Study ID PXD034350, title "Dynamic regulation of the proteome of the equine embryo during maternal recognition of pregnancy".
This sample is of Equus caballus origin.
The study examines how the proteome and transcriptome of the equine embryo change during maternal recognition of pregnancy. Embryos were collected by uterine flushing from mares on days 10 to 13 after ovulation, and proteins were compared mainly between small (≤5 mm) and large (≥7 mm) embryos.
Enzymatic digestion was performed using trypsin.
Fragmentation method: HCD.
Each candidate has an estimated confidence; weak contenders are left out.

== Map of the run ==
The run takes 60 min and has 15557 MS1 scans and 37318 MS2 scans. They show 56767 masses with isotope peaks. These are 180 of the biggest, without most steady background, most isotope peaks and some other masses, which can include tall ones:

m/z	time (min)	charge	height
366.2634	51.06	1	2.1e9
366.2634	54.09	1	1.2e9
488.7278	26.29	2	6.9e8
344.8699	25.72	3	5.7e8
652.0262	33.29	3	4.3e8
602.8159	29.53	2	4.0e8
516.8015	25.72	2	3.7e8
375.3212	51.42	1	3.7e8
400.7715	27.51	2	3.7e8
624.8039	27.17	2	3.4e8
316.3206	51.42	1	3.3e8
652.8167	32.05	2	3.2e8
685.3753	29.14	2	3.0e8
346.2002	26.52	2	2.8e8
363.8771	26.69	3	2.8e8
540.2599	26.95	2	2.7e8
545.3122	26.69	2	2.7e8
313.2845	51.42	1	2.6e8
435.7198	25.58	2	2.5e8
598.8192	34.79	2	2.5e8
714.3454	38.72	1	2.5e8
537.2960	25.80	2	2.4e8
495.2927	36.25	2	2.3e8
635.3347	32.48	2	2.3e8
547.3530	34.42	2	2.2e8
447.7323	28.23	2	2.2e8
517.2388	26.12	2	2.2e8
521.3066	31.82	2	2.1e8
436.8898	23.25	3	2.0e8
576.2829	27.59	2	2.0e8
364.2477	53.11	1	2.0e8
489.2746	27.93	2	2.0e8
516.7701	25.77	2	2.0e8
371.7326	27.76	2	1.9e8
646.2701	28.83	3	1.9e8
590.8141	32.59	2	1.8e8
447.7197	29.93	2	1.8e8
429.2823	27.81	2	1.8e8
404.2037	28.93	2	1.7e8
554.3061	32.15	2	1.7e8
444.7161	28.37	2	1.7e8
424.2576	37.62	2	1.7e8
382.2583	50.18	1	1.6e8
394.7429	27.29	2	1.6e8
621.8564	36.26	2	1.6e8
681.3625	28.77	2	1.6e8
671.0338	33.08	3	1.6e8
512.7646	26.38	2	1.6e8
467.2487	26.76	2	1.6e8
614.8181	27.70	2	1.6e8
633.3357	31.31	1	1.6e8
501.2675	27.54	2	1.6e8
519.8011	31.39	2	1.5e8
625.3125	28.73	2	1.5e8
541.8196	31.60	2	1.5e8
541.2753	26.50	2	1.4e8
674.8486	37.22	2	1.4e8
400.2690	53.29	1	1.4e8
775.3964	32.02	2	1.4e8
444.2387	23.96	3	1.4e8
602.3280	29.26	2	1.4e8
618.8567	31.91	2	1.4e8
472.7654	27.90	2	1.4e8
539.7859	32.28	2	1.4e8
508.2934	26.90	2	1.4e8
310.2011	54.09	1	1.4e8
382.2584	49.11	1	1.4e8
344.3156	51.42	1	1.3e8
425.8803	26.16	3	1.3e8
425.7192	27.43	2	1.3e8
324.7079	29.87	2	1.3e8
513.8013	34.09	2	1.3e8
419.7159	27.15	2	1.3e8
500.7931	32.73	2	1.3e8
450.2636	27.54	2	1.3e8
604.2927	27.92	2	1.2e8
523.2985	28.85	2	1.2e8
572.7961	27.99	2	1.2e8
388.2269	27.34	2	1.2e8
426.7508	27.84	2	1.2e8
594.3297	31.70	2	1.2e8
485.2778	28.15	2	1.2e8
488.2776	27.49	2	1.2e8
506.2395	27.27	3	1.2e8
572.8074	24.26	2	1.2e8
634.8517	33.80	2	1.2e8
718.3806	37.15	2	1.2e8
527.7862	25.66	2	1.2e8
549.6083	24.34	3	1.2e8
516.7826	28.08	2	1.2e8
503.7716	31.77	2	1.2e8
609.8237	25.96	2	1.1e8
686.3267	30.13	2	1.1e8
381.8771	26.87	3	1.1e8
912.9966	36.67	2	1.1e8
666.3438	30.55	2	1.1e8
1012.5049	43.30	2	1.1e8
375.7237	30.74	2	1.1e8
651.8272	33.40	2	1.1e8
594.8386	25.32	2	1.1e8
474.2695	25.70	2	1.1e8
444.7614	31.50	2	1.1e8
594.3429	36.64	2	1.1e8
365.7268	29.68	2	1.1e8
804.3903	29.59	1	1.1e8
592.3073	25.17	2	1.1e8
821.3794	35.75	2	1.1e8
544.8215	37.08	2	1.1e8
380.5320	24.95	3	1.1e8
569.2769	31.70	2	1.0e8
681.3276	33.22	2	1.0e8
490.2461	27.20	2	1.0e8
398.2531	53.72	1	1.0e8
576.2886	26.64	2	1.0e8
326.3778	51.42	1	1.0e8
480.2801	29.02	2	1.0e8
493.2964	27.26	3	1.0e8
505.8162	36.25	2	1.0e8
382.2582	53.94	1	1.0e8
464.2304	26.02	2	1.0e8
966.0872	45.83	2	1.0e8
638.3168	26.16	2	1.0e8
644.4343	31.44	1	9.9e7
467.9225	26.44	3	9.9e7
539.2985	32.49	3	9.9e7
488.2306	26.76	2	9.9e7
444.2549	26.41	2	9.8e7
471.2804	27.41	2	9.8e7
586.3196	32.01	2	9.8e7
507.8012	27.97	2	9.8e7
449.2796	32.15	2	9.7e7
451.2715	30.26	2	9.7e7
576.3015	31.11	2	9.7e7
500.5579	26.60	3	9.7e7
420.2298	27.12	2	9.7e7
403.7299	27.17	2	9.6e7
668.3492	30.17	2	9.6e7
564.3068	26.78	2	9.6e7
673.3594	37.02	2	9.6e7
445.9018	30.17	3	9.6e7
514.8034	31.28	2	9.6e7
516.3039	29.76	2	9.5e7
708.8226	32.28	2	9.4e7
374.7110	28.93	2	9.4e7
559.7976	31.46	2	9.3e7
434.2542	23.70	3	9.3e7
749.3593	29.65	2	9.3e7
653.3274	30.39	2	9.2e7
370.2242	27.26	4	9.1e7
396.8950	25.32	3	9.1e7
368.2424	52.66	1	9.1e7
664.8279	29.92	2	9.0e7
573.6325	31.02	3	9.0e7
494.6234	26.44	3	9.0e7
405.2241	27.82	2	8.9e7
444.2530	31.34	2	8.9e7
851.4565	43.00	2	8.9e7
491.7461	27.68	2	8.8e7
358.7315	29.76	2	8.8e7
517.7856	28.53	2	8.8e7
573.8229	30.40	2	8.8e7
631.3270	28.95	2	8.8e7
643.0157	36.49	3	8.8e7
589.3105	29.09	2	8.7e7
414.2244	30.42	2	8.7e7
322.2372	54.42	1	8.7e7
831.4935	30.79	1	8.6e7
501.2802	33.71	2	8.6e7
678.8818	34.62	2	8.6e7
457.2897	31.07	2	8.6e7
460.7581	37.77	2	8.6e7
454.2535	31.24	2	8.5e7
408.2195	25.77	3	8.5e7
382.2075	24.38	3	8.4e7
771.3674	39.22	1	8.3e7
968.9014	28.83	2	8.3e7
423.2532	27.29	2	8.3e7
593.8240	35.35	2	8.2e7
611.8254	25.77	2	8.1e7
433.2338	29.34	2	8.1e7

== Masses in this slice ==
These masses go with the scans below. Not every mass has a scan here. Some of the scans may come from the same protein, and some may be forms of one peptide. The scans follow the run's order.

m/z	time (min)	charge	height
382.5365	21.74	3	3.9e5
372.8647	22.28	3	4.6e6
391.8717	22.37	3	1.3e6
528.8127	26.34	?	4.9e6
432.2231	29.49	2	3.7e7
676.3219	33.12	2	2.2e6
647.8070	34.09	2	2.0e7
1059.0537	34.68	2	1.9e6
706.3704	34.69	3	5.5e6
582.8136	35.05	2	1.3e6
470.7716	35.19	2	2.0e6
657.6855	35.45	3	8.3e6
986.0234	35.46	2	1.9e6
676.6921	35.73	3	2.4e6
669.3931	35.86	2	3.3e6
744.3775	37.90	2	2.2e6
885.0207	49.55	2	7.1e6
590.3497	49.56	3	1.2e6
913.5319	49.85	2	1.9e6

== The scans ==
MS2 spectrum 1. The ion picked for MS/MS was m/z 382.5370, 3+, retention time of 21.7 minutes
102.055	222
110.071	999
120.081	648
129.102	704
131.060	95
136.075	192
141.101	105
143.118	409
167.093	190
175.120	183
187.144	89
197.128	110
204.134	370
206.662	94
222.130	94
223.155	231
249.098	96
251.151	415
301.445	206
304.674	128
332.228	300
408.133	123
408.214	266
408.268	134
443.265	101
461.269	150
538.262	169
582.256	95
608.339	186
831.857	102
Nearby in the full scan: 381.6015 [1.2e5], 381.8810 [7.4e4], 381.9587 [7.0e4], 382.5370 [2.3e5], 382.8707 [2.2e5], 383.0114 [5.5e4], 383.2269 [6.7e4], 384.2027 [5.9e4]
Peak annotations: 332.228 y2 +K(cam)K, 461.269 y3 +E, 608.339 y4 +F, 304.674 y4++, 251.151 b2 +HL, 538.262 b5 +TGE, 129.102 y1-H2O, 443.265 y3-H2O, 223.155 a2, 102.055 imm(E), 110.071 imm(H), 120.081 imm(F)
Putative IDs:
1. HLTGEFEK(cam)K, probability 0.40
2. HLTGEFEKK(cam), probability 0.30
From: GTP-binding nuclear protein Ran (RAN, A0A3Q2HC57), if the peptide is right

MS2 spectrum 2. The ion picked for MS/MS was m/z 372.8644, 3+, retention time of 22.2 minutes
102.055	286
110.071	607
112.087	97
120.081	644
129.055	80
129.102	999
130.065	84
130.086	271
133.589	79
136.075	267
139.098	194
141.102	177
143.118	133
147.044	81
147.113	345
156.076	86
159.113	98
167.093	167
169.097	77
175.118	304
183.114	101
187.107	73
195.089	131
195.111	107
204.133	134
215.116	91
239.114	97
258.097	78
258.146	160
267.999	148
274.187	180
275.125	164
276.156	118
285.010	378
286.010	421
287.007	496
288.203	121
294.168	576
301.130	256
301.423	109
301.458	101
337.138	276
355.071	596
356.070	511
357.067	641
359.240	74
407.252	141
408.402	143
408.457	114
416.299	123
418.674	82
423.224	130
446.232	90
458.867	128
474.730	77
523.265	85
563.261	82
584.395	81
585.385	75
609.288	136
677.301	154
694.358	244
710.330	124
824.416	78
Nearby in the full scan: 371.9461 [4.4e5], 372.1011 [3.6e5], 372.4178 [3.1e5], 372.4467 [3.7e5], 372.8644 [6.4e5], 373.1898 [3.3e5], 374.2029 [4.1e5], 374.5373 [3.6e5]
Peak annotations: 147.113 y1 +K, 276.156 y2 +E, 423.224 y3 +F, 609.288 y5 +GE, 710.330 y6 +T, 294.168 b2 +RH, 407.252 b3 +L, 694.358 b6 +TGE, 129.102 y1-H2O, 130.086 y1-NH3, 258.146 y2-H2O, 102.055 imm(E), 110.071 imm(H), 112.087 imm(R-NH3), 120.081 imm(F)
Putative IDs:
1. RHLTGEFEK, probability 0.99
From: GTP-binding nuclear protein Ran (RAN, A0A3Q2HC57)

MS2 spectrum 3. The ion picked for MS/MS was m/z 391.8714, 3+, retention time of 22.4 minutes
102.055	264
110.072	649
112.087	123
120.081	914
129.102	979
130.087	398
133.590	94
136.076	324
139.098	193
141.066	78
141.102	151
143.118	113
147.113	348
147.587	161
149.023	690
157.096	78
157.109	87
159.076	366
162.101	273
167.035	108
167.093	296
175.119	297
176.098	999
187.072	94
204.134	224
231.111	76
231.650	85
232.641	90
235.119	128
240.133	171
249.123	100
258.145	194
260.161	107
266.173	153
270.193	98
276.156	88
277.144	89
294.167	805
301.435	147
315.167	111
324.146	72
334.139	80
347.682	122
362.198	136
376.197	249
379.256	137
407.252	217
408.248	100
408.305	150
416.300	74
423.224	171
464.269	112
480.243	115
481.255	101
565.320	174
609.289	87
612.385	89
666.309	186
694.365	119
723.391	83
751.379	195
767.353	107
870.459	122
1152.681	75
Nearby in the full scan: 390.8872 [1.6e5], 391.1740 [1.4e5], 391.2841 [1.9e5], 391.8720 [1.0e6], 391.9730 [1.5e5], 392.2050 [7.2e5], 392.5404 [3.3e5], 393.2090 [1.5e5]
Against scan 2, this peptide measures about 57.02 Da heavier. Shared peaks include that scan's b2, b3, y1, y2 and y3. Shifted by that mass: that scan's b6 to 751.379, y5 to 666.309, y6 to 767.353.
Peak annotations: 147.113 y1 +K, 276.156 y2 +E, 423.224 y3 +F, 609.289 y4 +E(cam), 666.309 y5 +G, 767.353 y6 +T, 294.167 b2 +RH, 147.587 b2++, 407.252 b3 +L, 565.320 b5 +TG, 751.379 b6 +E(cam), 376.197 b6++, 129.102 y1-H2O, 130.087 y1-NH3, 258.145 y2-H2O, 277.144 b2-NH3, 266.173 a2, 379.256 a3, 723.391 a6, 102.055 imm(E), 110.072 imm(H), 112.087 imm(R-NH3), 120.081 imm(F)
Putative IDs:
1. RHLTGE(cam)FEK, probability 0.70
From: GTP-binding nuclear protein Ran (RAN, A0A3Q2HC57), if the peptide is right

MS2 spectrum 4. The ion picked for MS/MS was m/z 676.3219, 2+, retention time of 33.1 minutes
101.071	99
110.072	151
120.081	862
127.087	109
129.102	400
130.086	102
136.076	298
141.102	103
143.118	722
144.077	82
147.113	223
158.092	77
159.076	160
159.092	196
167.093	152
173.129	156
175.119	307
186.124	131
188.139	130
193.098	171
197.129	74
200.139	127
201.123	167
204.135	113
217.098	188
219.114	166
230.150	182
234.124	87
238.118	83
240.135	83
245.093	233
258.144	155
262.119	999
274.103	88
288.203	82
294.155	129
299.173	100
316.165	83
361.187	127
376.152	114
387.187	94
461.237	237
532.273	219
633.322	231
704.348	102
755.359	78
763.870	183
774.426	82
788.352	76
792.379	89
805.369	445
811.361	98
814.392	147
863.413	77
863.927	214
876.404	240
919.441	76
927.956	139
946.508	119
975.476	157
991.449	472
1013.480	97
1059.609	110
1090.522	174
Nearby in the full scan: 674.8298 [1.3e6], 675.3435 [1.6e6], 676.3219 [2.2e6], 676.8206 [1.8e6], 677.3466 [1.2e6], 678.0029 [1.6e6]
Peak annotations: 147.113 y1 +K, 461.237 y4 +GQE, 532.273 y5 +A, 633.322 y6 +T, 805.369 y7 +D(cam), 991.449 y8 +W, 1090.522 y9 +V, 262.119 b2 +FN, 361.187 b3 +V, 129.102 y1-H2O, 130.086 y1-NH3, 258.144 y2-H2O, 387.187 y3-NH3, 245.093 b2-NH3, 234.124 a2, 274.103 int. D(cam)T, 101.071 imm(Q), 120.081 imm(F), 159.092 imm(W)
Putative IDs:
1. FNVWD(cam)TAGQEK, probability 0.90
From: GTP-binding nuclear protein Ran (RAN, A0A3Q2HC57)

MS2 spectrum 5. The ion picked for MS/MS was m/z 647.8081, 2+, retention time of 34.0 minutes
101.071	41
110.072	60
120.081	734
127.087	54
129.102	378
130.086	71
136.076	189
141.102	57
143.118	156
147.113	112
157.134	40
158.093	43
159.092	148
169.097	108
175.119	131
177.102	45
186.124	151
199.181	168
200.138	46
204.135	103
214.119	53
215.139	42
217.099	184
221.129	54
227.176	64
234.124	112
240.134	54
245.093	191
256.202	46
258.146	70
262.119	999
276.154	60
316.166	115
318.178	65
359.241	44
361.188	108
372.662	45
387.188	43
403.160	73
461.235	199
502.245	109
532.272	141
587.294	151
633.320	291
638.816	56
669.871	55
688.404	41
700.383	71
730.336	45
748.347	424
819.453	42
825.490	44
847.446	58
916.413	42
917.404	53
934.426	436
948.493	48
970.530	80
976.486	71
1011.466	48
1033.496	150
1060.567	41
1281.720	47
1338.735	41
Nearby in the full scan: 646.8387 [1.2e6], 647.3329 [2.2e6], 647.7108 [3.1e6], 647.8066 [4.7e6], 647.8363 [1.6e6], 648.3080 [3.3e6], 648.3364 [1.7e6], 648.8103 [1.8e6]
Compared with scan 4, the neutral mass is about 57.03 Da lighter. The peaks in common include scan 4's b2, b3, y1, y4, y5 and y6. Moved by the same mass: scan 4's y7 to 748.347, y8 to 934.426, y9 to 1033.496.
Peak annotations: 147.113 y1 +K, 276.154 y2 +E, 461.235 y4 +GQ, 532.272 y5 +A, 633.320 y6 +T, 748.347 y7 +D, 934.426 y8 +W, 1033.496 y9 +V, 262.119 b2 +FN, 361.188 b3 +V, 129.102 y1-H2O, 130.086 y1-NH3, 258.146 y2-H2O, 387.188 y3-NH3, 730.336 y7-H2O, 916.413 y8-H2O, 917.404 y8-NH3, 245.093 b2-NH3, 234.124 a2, 186.124 int. NV-CO, 214.119 int. NV, 403.160 int. WDT, 101.071 imm(Q), 120.081 imm(F), 159.092 imm(W)
Putative IDs:
1. FNVWDTAGQEK, probability 0.99
From: GTP-binding nuclear protein Ran (RAN, A0A3Q2HC57)

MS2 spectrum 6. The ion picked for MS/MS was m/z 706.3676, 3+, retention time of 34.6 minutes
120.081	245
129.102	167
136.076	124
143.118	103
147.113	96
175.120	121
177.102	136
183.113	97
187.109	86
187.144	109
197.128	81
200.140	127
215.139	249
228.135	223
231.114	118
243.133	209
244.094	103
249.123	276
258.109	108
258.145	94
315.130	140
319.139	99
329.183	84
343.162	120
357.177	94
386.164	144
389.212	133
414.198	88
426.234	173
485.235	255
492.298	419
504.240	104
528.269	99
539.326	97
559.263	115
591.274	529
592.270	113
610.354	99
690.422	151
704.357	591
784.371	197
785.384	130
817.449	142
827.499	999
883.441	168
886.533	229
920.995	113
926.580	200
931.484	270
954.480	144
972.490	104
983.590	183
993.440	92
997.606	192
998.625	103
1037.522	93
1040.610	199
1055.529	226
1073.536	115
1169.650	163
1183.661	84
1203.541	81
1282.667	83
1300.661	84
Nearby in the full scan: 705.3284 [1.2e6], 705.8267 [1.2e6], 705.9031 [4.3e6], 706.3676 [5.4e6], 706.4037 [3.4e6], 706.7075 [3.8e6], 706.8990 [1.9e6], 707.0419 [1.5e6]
Peak annotations: 147.113 y1 +K, 389.212 y3 +NQ, 504.240 y4 +D, 591.274 y5 +S, 704.357 y6 +L, 931.484 y8 +NI, 920.995 y17++, 972.490 b9, 1073.536 b10 +T, 1300.661 b12 +LN, 129.102 y1-H2O, 258.145 y2-NH3, 559.263 b5-H2O, 784.371 b7-H2O, 883.441 b8-H2O, 954.480 b9-H2O, 1055.529 b10-H2O, 528.269 b10-H2O++, 249.123 a2, 329.183 int. TLN, 610.354 int. PQVATL, 120.081 imm(F)
Putative IDs:
1. EFSGRPQVATLNILSDNQK, probability 0.90
From: Steroid 17-alpha-hydroxylase/17,20 lyase (CYP17A1, Q95328)
Probably mixed in: GAVDAAVPTNIIAAK [z=2] - 228.135 b3, 343.162 b4, 414.198 b5, 485.235 b6, 827.499 y8, 997.606 y10, 1183.661 y12

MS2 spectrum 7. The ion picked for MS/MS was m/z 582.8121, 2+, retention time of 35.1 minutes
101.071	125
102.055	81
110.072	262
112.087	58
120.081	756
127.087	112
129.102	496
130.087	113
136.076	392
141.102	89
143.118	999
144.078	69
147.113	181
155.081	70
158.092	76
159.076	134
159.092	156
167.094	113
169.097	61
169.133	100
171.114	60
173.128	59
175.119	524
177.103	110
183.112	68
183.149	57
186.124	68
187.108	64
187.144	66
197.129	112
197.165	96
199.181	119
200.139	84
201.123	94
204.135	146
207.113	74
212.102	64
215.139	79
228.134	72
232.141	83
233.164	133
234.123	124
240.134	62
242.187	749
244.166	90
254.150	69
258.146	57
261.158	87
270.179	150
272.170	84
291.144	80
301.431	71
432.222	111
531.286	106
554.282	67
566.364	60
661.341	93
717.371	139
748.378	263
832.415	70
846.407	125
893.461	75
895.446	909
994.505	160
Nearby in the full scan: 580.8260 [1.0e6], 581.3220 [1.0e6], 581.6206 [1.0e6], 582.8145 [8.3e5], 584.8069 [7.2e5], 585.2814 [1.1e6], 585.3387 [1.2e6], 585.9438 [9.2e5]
Peak annotations: 175.119 y1 +R, 661.341 y6, 748.378 y7 +S, 895.446 y8 +F, 994.505 y9 +V, 171.114 b1 +(cam)-L, 270.179 b2 +V, 158.092 y1-NH3, 143.118 a1, 242.187 a2, 228.134 int. VAG, 112.087 imm(R-NH3), 120.081 imm(F)
Putative IDs:
1. (cam)-LVFSC(cam)VAGVR, probability 0.85
From: Sulfurtransferase (TSTD3, F6XRG6)

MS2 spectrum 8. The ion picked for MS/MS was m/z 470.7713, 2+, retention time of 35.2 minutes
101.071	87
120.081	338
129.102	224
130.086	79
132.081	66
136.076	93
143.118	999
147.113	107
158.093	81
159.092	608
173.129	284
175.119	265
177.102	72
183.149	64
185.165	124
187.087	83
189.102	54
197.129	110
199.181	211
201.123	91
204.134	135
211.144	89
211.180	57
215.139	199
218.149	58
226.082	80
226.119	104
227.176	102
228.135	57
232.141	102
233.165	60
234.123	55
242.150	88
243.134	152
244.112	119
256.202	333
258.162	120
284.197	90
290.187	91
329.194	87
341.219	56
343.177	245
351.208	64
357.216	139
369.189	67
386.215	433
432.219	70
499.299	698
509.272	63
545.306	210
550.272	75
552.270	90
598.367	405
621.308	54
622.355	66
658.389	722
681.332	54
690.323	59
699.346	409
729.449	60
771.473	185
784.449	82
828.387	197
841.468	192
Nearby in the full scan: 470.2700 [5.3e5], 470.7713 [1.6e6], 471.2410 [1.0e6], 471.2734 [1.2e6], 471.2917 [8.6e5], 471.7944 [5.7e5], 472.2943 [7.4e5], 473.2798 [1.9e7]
Peak annotations: 175.119 y1 +R, 232.141 y2 +G, 329.194 y3 +P, 386.215 y4 +G, 499.299 y5 +L, 598.367 y6 +V, 784.449 y7 +W, 841.468 y8 +G, 343.177 b3 +VGW, 158.093 y1-NH3, 369.189 y4-NH3, 129.102 a2, 159.092 imm(W)
Putative IDs:
1. VGWVLGPGR, probability 0.99
From: Kynurenine--oxoglutarate transaminase 1 (KYAT1, A0A3Q2H247)

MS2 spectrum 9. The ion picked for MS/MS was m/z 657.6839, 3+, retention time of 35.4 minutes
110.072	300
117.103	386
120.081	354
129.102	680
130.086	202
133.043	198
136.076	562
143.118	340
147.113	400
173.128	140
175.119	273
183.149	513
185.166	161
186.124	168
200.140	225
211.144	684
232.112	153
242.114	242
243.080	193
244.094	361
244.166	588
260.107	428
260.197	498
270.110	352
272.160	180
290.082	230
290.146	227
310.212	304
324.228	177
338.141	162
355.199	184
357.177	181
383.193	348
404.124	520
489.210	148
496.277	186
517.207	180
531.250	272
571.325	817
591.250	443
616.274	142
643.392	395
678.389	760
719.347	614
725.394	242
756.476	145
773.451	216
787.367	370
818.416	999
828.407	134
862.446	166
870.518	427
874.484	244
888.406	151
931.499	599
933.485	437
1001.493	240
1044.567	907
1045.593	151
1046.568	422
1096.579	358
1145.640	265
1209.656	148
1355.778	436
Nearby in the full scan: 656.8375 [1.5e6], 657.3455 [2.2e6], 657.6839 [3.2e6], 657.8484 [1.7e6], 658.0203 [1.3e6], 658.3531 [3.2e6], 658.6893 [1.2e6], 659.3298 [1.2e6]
Peak annotations: 147.113 y1 +K, 260.197 y2 +I, 773.451 y7, 933.485 y8 +C(cam), 1046.568 y9 +L, 1145.640 y10 +V, 1355.778 y12 +PI, 678.389 y12++, 260.107 b2 +VC(cam), 616.274 b5 +ENI, 129.102 y1-H2O, 130.086 y1-NH3, 232.112 a2, 133.043 imm(C(cam))
Putative IDs:
1. VC(cam)ENIPIVLC(cam)GNKVDIK, probability 0.99
From: GTP-binding nuclear protein Ran (RAN, A0A3Q2HC57)

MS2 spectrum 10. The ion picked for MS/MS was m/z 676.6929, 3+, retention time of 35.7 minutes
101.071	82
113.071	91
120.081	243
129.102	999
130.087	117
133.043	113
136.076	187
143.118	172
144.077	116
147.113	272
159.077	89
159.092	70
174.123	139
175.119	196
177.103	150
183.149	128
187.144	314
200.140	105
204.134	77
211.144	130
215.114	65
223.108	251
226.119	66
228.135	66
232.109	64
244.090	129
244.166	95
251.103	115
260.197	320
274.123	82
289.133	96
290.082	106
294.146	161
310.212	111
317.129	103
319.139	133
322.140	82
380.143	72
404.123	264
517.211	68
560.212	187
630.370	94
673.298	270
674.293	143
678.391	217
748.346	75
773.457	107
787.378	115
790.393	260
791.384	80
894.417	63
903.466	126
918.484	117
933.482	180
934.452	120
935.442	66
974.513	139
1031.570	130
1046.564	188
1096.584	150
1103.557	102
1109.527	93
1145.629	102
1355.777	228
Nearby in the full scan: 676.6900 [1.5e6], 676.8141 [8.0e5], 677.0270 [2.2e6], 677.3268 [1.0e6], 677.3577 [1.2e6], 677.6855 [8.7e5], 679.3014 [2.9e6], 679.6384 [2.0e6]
Compared with scan 9, this peptide measures about 57.03 Da heavier. The peaks in common include scan 9's y1, y2, y7, y8, y9, y10, y12 and y12++. Shifted by that mass: scan 9's b2 to 317.129, b5 to 673.298.
Peak annotations: 147.113 y1 +K, 260.197 y2 +I, 773.457 y7, 933.482 y8 +C(cam), 1046.564 y9 +L, 1145.629 y10 +V, 1355.777 y12 +PI, 678.391 y12++, 317.129 b2 +(cam)-VC(cam), 560.212 b4 +EN, 673.298 b5 +I, 130.087 y1-NH3, 129.102 a1, 289.133 a2, 310.212 int. PIV, 404.123 int. C(cam)EN, 517.211 int. C(cam)ENI, 133.043 imm(C(cam))
Putative IDs:
1. (cam)-VC(cam)ENIPIVLC(cam)GNKVDIK, probability 0.90
From: GTP-binding nuclear protein Ran (RAN, A0A3Q2HC57)

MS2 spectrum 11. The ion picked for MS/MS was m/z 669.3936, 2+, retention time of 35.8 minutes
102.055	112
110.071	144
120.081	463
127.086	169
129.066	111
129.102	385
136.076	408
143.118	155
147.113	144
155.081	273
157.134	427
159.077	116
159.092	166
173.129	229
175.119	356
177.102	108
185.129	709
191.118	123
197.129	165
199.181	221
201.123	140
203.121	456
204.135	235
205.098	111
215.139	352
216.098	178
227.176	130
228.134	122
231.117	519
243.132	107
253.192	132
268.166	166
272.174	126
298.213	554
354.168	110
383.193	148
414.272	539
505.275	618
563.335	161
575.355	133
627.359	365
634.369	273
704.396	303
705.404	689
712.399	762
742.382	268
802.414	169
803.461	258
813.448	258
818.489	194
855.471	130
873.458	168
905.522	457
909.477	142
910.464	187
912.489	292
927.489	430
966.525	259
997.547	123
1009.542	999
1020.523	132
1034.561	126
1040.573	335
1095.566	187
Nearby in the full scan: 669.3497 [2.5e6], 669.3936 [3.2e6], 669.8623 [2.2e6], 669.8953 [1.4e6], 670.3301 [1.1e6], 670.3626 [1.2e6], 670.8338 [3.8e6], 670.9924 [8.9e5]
Peak annotations: 147.113 y1 +K, 204.135 y2 +G, 414.272 y4 +PL, 712.399 y7 +PSN, 813.448 y8 +T, 927.489 y9 +N, 1040.573 y10 +L, 185.129 b2 +AL, 298.213 b3 +I, 129.102 y1-H2O, 909.477 y9-H2O, 910.464 y9-NH3, 157.134 a2, 268.166 int. PLG
Putative IDs:
1. ALILNTPSNPLGK, probability 0.99
From: Kynurenine--oxoglutarate transaminase 1 (KYAT1, A0A3Q2H247)

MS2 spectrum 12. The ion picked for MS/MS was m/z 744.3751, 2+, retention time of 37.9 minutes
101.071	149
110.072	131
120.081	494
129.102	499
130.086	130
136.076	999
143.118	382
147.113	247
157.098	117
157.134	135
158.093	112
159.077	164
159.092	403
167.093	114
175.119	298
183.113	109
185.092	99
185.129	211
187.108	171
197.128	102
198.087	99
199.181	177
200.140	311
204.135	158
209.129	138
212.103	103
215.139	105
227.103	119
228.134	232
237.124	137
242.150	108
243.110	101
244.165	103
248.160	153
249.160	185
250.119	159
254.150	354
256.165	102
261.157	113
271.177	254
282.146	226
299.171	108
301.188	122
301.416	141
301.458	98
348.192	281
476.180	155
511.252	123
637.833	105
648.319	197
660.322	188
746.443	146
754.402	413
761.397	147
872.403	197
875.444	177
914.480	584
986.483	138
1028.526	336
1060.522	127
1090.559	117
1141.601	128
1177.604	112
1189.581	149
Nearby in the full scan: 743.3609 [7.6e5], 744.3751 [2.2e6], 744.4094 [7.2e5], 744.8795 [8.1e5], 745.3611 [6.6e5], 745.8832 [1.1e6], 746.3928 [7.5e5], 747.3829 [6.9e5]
Peak annotations: 147.113 y1 +K, 248.160 y2 +T, 648.319 y6, 761.397 y7 +L, 875.444 y8 +N, 1189.581 y10 +WQ, 299.171 b2 +(cam)-QI, 129.102 y1-H2O, 130.086 y1-NH3, 986.483 y9-NH3, 282.146 b2-NH3, 158.093 a1, 271.177 a2, 101.071 imm(Q), 159.092 imm(W)
Putative IDs:
1. (cam)-QIWQNLGLDDTK, probability 0.70
From: Alanine--tRNA ligase (AARS1, F6XX28), if the peptide is right

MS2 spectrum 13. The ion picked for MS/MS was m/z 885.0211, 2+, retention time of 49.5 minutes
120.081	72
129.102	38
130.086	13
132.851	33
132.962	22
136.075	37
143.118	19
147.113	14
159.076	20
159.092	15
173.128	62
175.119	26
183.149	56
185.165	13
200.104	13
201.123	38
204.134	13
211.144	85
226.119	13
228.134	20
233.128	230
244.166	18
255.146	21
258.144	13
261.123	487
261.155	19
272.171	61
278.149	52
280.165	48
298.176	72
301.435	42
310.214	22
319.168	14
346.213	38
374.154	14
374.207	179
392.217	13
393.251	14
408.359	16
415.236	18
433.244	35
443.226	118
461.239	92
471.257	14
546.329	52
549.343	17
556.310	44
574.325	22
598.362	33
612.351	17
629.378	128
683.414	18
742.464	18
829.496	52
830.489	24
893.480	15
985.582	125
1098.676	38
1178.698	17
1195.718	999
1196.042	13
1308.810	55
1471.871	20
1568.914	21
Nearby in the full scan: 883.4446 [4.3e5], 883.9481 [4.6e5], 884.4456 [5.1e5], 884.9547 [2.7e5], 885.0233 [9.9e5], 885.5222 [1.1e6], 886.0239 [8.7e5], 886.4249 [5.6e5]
Peak annotations: 175.119 y1 +R, 272.171 y2 +P, 629.378 y5 +PFL, 742.464 y6 +L, 829.496 y7 +S, 985.582 y9 +VG, 1098.676 y10 +L, 1195.718 y11 +P, 598.362 y11++, 1308.810 y12 +L, 1471.871 y13 +Y, 1568.914 y14 +P, 201.123 b2 +SL, 298.176 b3 +P, 461.239 b4 +Y, 574.325 b5 +L, 255.146 y2-NH3, 612.351 y5-NH3, 1178.698 y11-NH3, 280.165 b3-H2O, 443.226 b4-H2O, 556.310 b5-H2O, 173.128 a2, 433.244 a4, 546.329 a5, 183.149 int. LP-CO, 211.144 int. LP, 233.128 int. PY-CO, 258.144 int. GSL, 261.123 int. PY, 310.214 int. PLV, 374.207 int. LPY, 471.257 int. PYLP, 683.414 int. PYLPLV, 120.081 imm(F), 136.075 imm(Y)
Putative IDs:
1. SLPYLPLVGSLPFLPR, probability 0.99
From: Steroid 17-alpha-hydroxylase/17,20 lyase (CYP17A1, Q95328)

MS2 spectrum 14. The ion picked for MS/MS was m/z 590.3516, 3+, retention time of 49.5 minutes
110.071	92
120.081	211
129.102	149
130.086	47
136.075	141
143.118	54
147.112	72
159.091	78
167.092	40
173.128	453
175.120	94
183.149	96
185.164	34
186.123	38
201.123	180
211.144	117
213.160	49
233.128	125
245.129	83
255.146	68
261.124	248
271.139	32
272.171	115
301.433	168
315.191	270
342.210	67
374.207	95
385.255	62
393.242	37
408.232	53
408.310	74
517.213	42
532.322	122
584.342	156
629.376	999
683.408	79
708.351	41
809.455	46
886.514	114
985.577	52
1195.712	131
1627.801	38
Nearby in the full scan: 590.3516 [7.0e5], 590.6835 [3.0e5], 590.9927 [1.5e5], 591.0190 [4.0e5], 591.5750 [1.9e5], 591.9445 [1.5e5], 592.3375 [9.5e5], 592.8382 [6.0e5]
The same neutral mass as scan 13, at another charge and at about the same time. Shared peaks include scan 13's b2, y1, y2, y5, y9 and y11.
Peak annotations: 175.120 y1 +R, 272.171 y2 +P, 385.255 y3 +L, 532.322 y4 +F, 629.376 y5 +P, 315.191 y5++, 886.514 y8 +GSL, 985.577 y9 +V, 1195.712 y11 +PL, 201.123 b2 +SL, 255.146 y2-NH3, 173.128 a2, 584.342 precursor-H2O+++, 183.149 int. LP-CO, 185.164 int. LV-CO, 211.144 int. LP, 213.160 int. LV, 233.128 int. PY-CO, 245.129 int. PF, 261.124 int. PY, 374.207 int. LPY, 683.408 int. PYLPLV, 120.081 imm(F), 136.075 imm(Y)
Putative IDs:
1. SLPYLPLVGSLPFLPR, probability 0.99
From: Steroid 17-alpha-hydroxylase/17,20 lyase (CYP17A1, Q95328)

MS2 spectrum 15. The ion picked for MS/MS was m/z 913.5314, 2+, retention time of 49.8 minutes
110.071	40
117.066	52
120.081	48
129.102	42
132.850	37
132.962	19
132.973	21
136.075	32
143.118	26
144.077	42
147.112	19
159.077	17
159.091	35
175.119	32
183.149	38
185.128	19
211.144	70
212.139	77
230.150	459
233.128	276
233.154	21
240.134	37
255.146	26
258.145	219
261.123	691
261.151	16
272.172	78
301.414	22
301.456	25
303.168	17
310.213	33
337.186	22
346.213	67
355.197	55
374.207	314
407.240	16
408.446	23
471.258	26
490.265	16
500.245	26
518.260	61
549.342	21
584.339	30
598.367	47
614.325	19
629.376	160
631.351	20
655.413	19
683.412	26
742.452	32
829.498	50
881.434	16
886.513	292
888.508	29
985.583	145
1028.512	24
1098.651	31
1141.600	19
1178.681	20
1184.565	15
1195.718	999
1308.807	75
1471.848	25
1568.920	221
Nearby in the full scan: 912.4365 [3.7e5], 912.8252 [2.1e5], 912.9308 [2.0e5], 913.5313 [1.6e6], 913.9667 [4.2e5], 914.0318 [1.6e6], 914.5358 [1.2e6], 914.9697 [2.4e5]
Against scan 14, the neutral mass is about 57.02 Da heavier. The peaks in common include scan 14's y1, y2, y5, y8, y9 and y11. Shifted by that mass: scan 14's b2 to 258.145.
Peak annotations: 175.119 y1 +R, 272.172 y2 +P, 629.376 y5 +PFL, 829.498 y7 +SL, 886.513 y8 +G, 985.583 y9 +V, 1195.718 y11 +PL, 598.367 y11++, 1308.807 y12 +L, 1568.920 y14 +PY, 258.145 b2 +(cam)-SL, 355.197 b3 +P, 518.260 b4 +Y, 255.146 y2-NH3, 240.134 b2-H2O, 337.186 b3-H2O, 500.245 b4-H2O, 117.066 a1, 230.150 a2, 490.265 a4, 183.149 int. LP-CO, 211.144 int. LP, 233.128 int. PY-CO, 261.123 int. PY, 310.213 int. PLV, 374.207 int. LPY, 471.258 int. PYLP, 584.339 int. PYLPL, 683.412 int. PYLPLV, 120.081 imm(F), 136.075 imm(Y)
Putative IDs:
1. (cam)-SLPYLPLVGSLPFLPR, probability 0.65
From: Steroid 17-alpha-hydroxylase/17,20 lyase (CYP17A1, Q95328), if the peptide is right

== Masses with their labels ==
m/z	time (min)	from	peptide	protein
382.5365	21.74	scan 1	HLTGEFEK(cam)K (only a guess)	RAN, if the peptide is right
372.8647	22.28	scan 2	RHLTGEFEK	RAN
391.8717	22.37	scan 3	RHLTGE(cam)FEK (uncertain)	RAN, if the peptide is right
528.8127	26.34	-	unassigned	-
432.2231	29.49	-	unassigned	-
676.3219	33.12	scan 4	FNVWD(cam)TAGQEK	RAN
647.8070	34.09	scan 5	FNVWDTAGQEK	RAN
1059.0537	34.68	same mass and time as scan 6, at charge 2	EFSGRPQVATLNILSDNQK	CYP17A1
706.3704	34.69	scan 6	EFSGRPQVATLNILSDNQK	CYP17A1
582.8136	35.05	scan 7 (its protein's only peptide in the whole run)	(cam)-LVFSC(cam)VAGVR	TSTD3 (rests on one peptide)
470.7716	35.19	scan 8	VGWVLGPGR	KYAT1
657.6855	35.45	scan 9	VC(cam)ENIPIVLC(cam)GNKVDIK	RAN
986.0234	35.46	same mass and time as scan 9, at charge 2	VC(cam)ENIPIVLC(cam)GNKVDIK	RAN
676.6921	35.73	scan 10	(cam)-VC(cam)ENIPIVLC(cam)GNKVDIK	RAN
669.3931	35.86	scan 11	ALILNTPSNPLGK	KYAT1
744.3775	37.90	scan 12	(cam)-QIWQNLGLDDTK (uncertain)	AARS1, if the peptide is right
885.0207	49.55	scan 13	SLPYLPLVGSLPFLPR	CYP17A1
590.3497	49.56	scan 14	SLPYLPLVGSLPFLPR	CYP17A1
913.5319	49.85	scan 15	(cam)-SLPYLPLVGSLPFLPR (uncertain)	CYP17A1, if the peptide is right

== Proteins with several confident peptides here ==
- Scans 2, 4, 5, 9 and 10: 3 peptides of GTP-binding nuclear protein Ran (RAN, A0A3Q2HC57). These scans cover residues 136-144, 168-178 and 218-234 of its 323 residues. Scans 1 and 3 may belong here too.
- Scans 6, 13 and 14: 2 peptides of Steroid 17-alpha-hydroxylase/17,20 lyase (CYP17A1, Q95328). These scans cover residues 30-45 and 92-110 of its 508 residues. Scan 15 may belong here too.
- Scans 8 and 11: 2 peptides of Kynurenine--oxoglutarate transaminase 1 (KYAT1, A0A3Q2H247). These scans cover residues 279-291 and 358-366 of its 526 residues.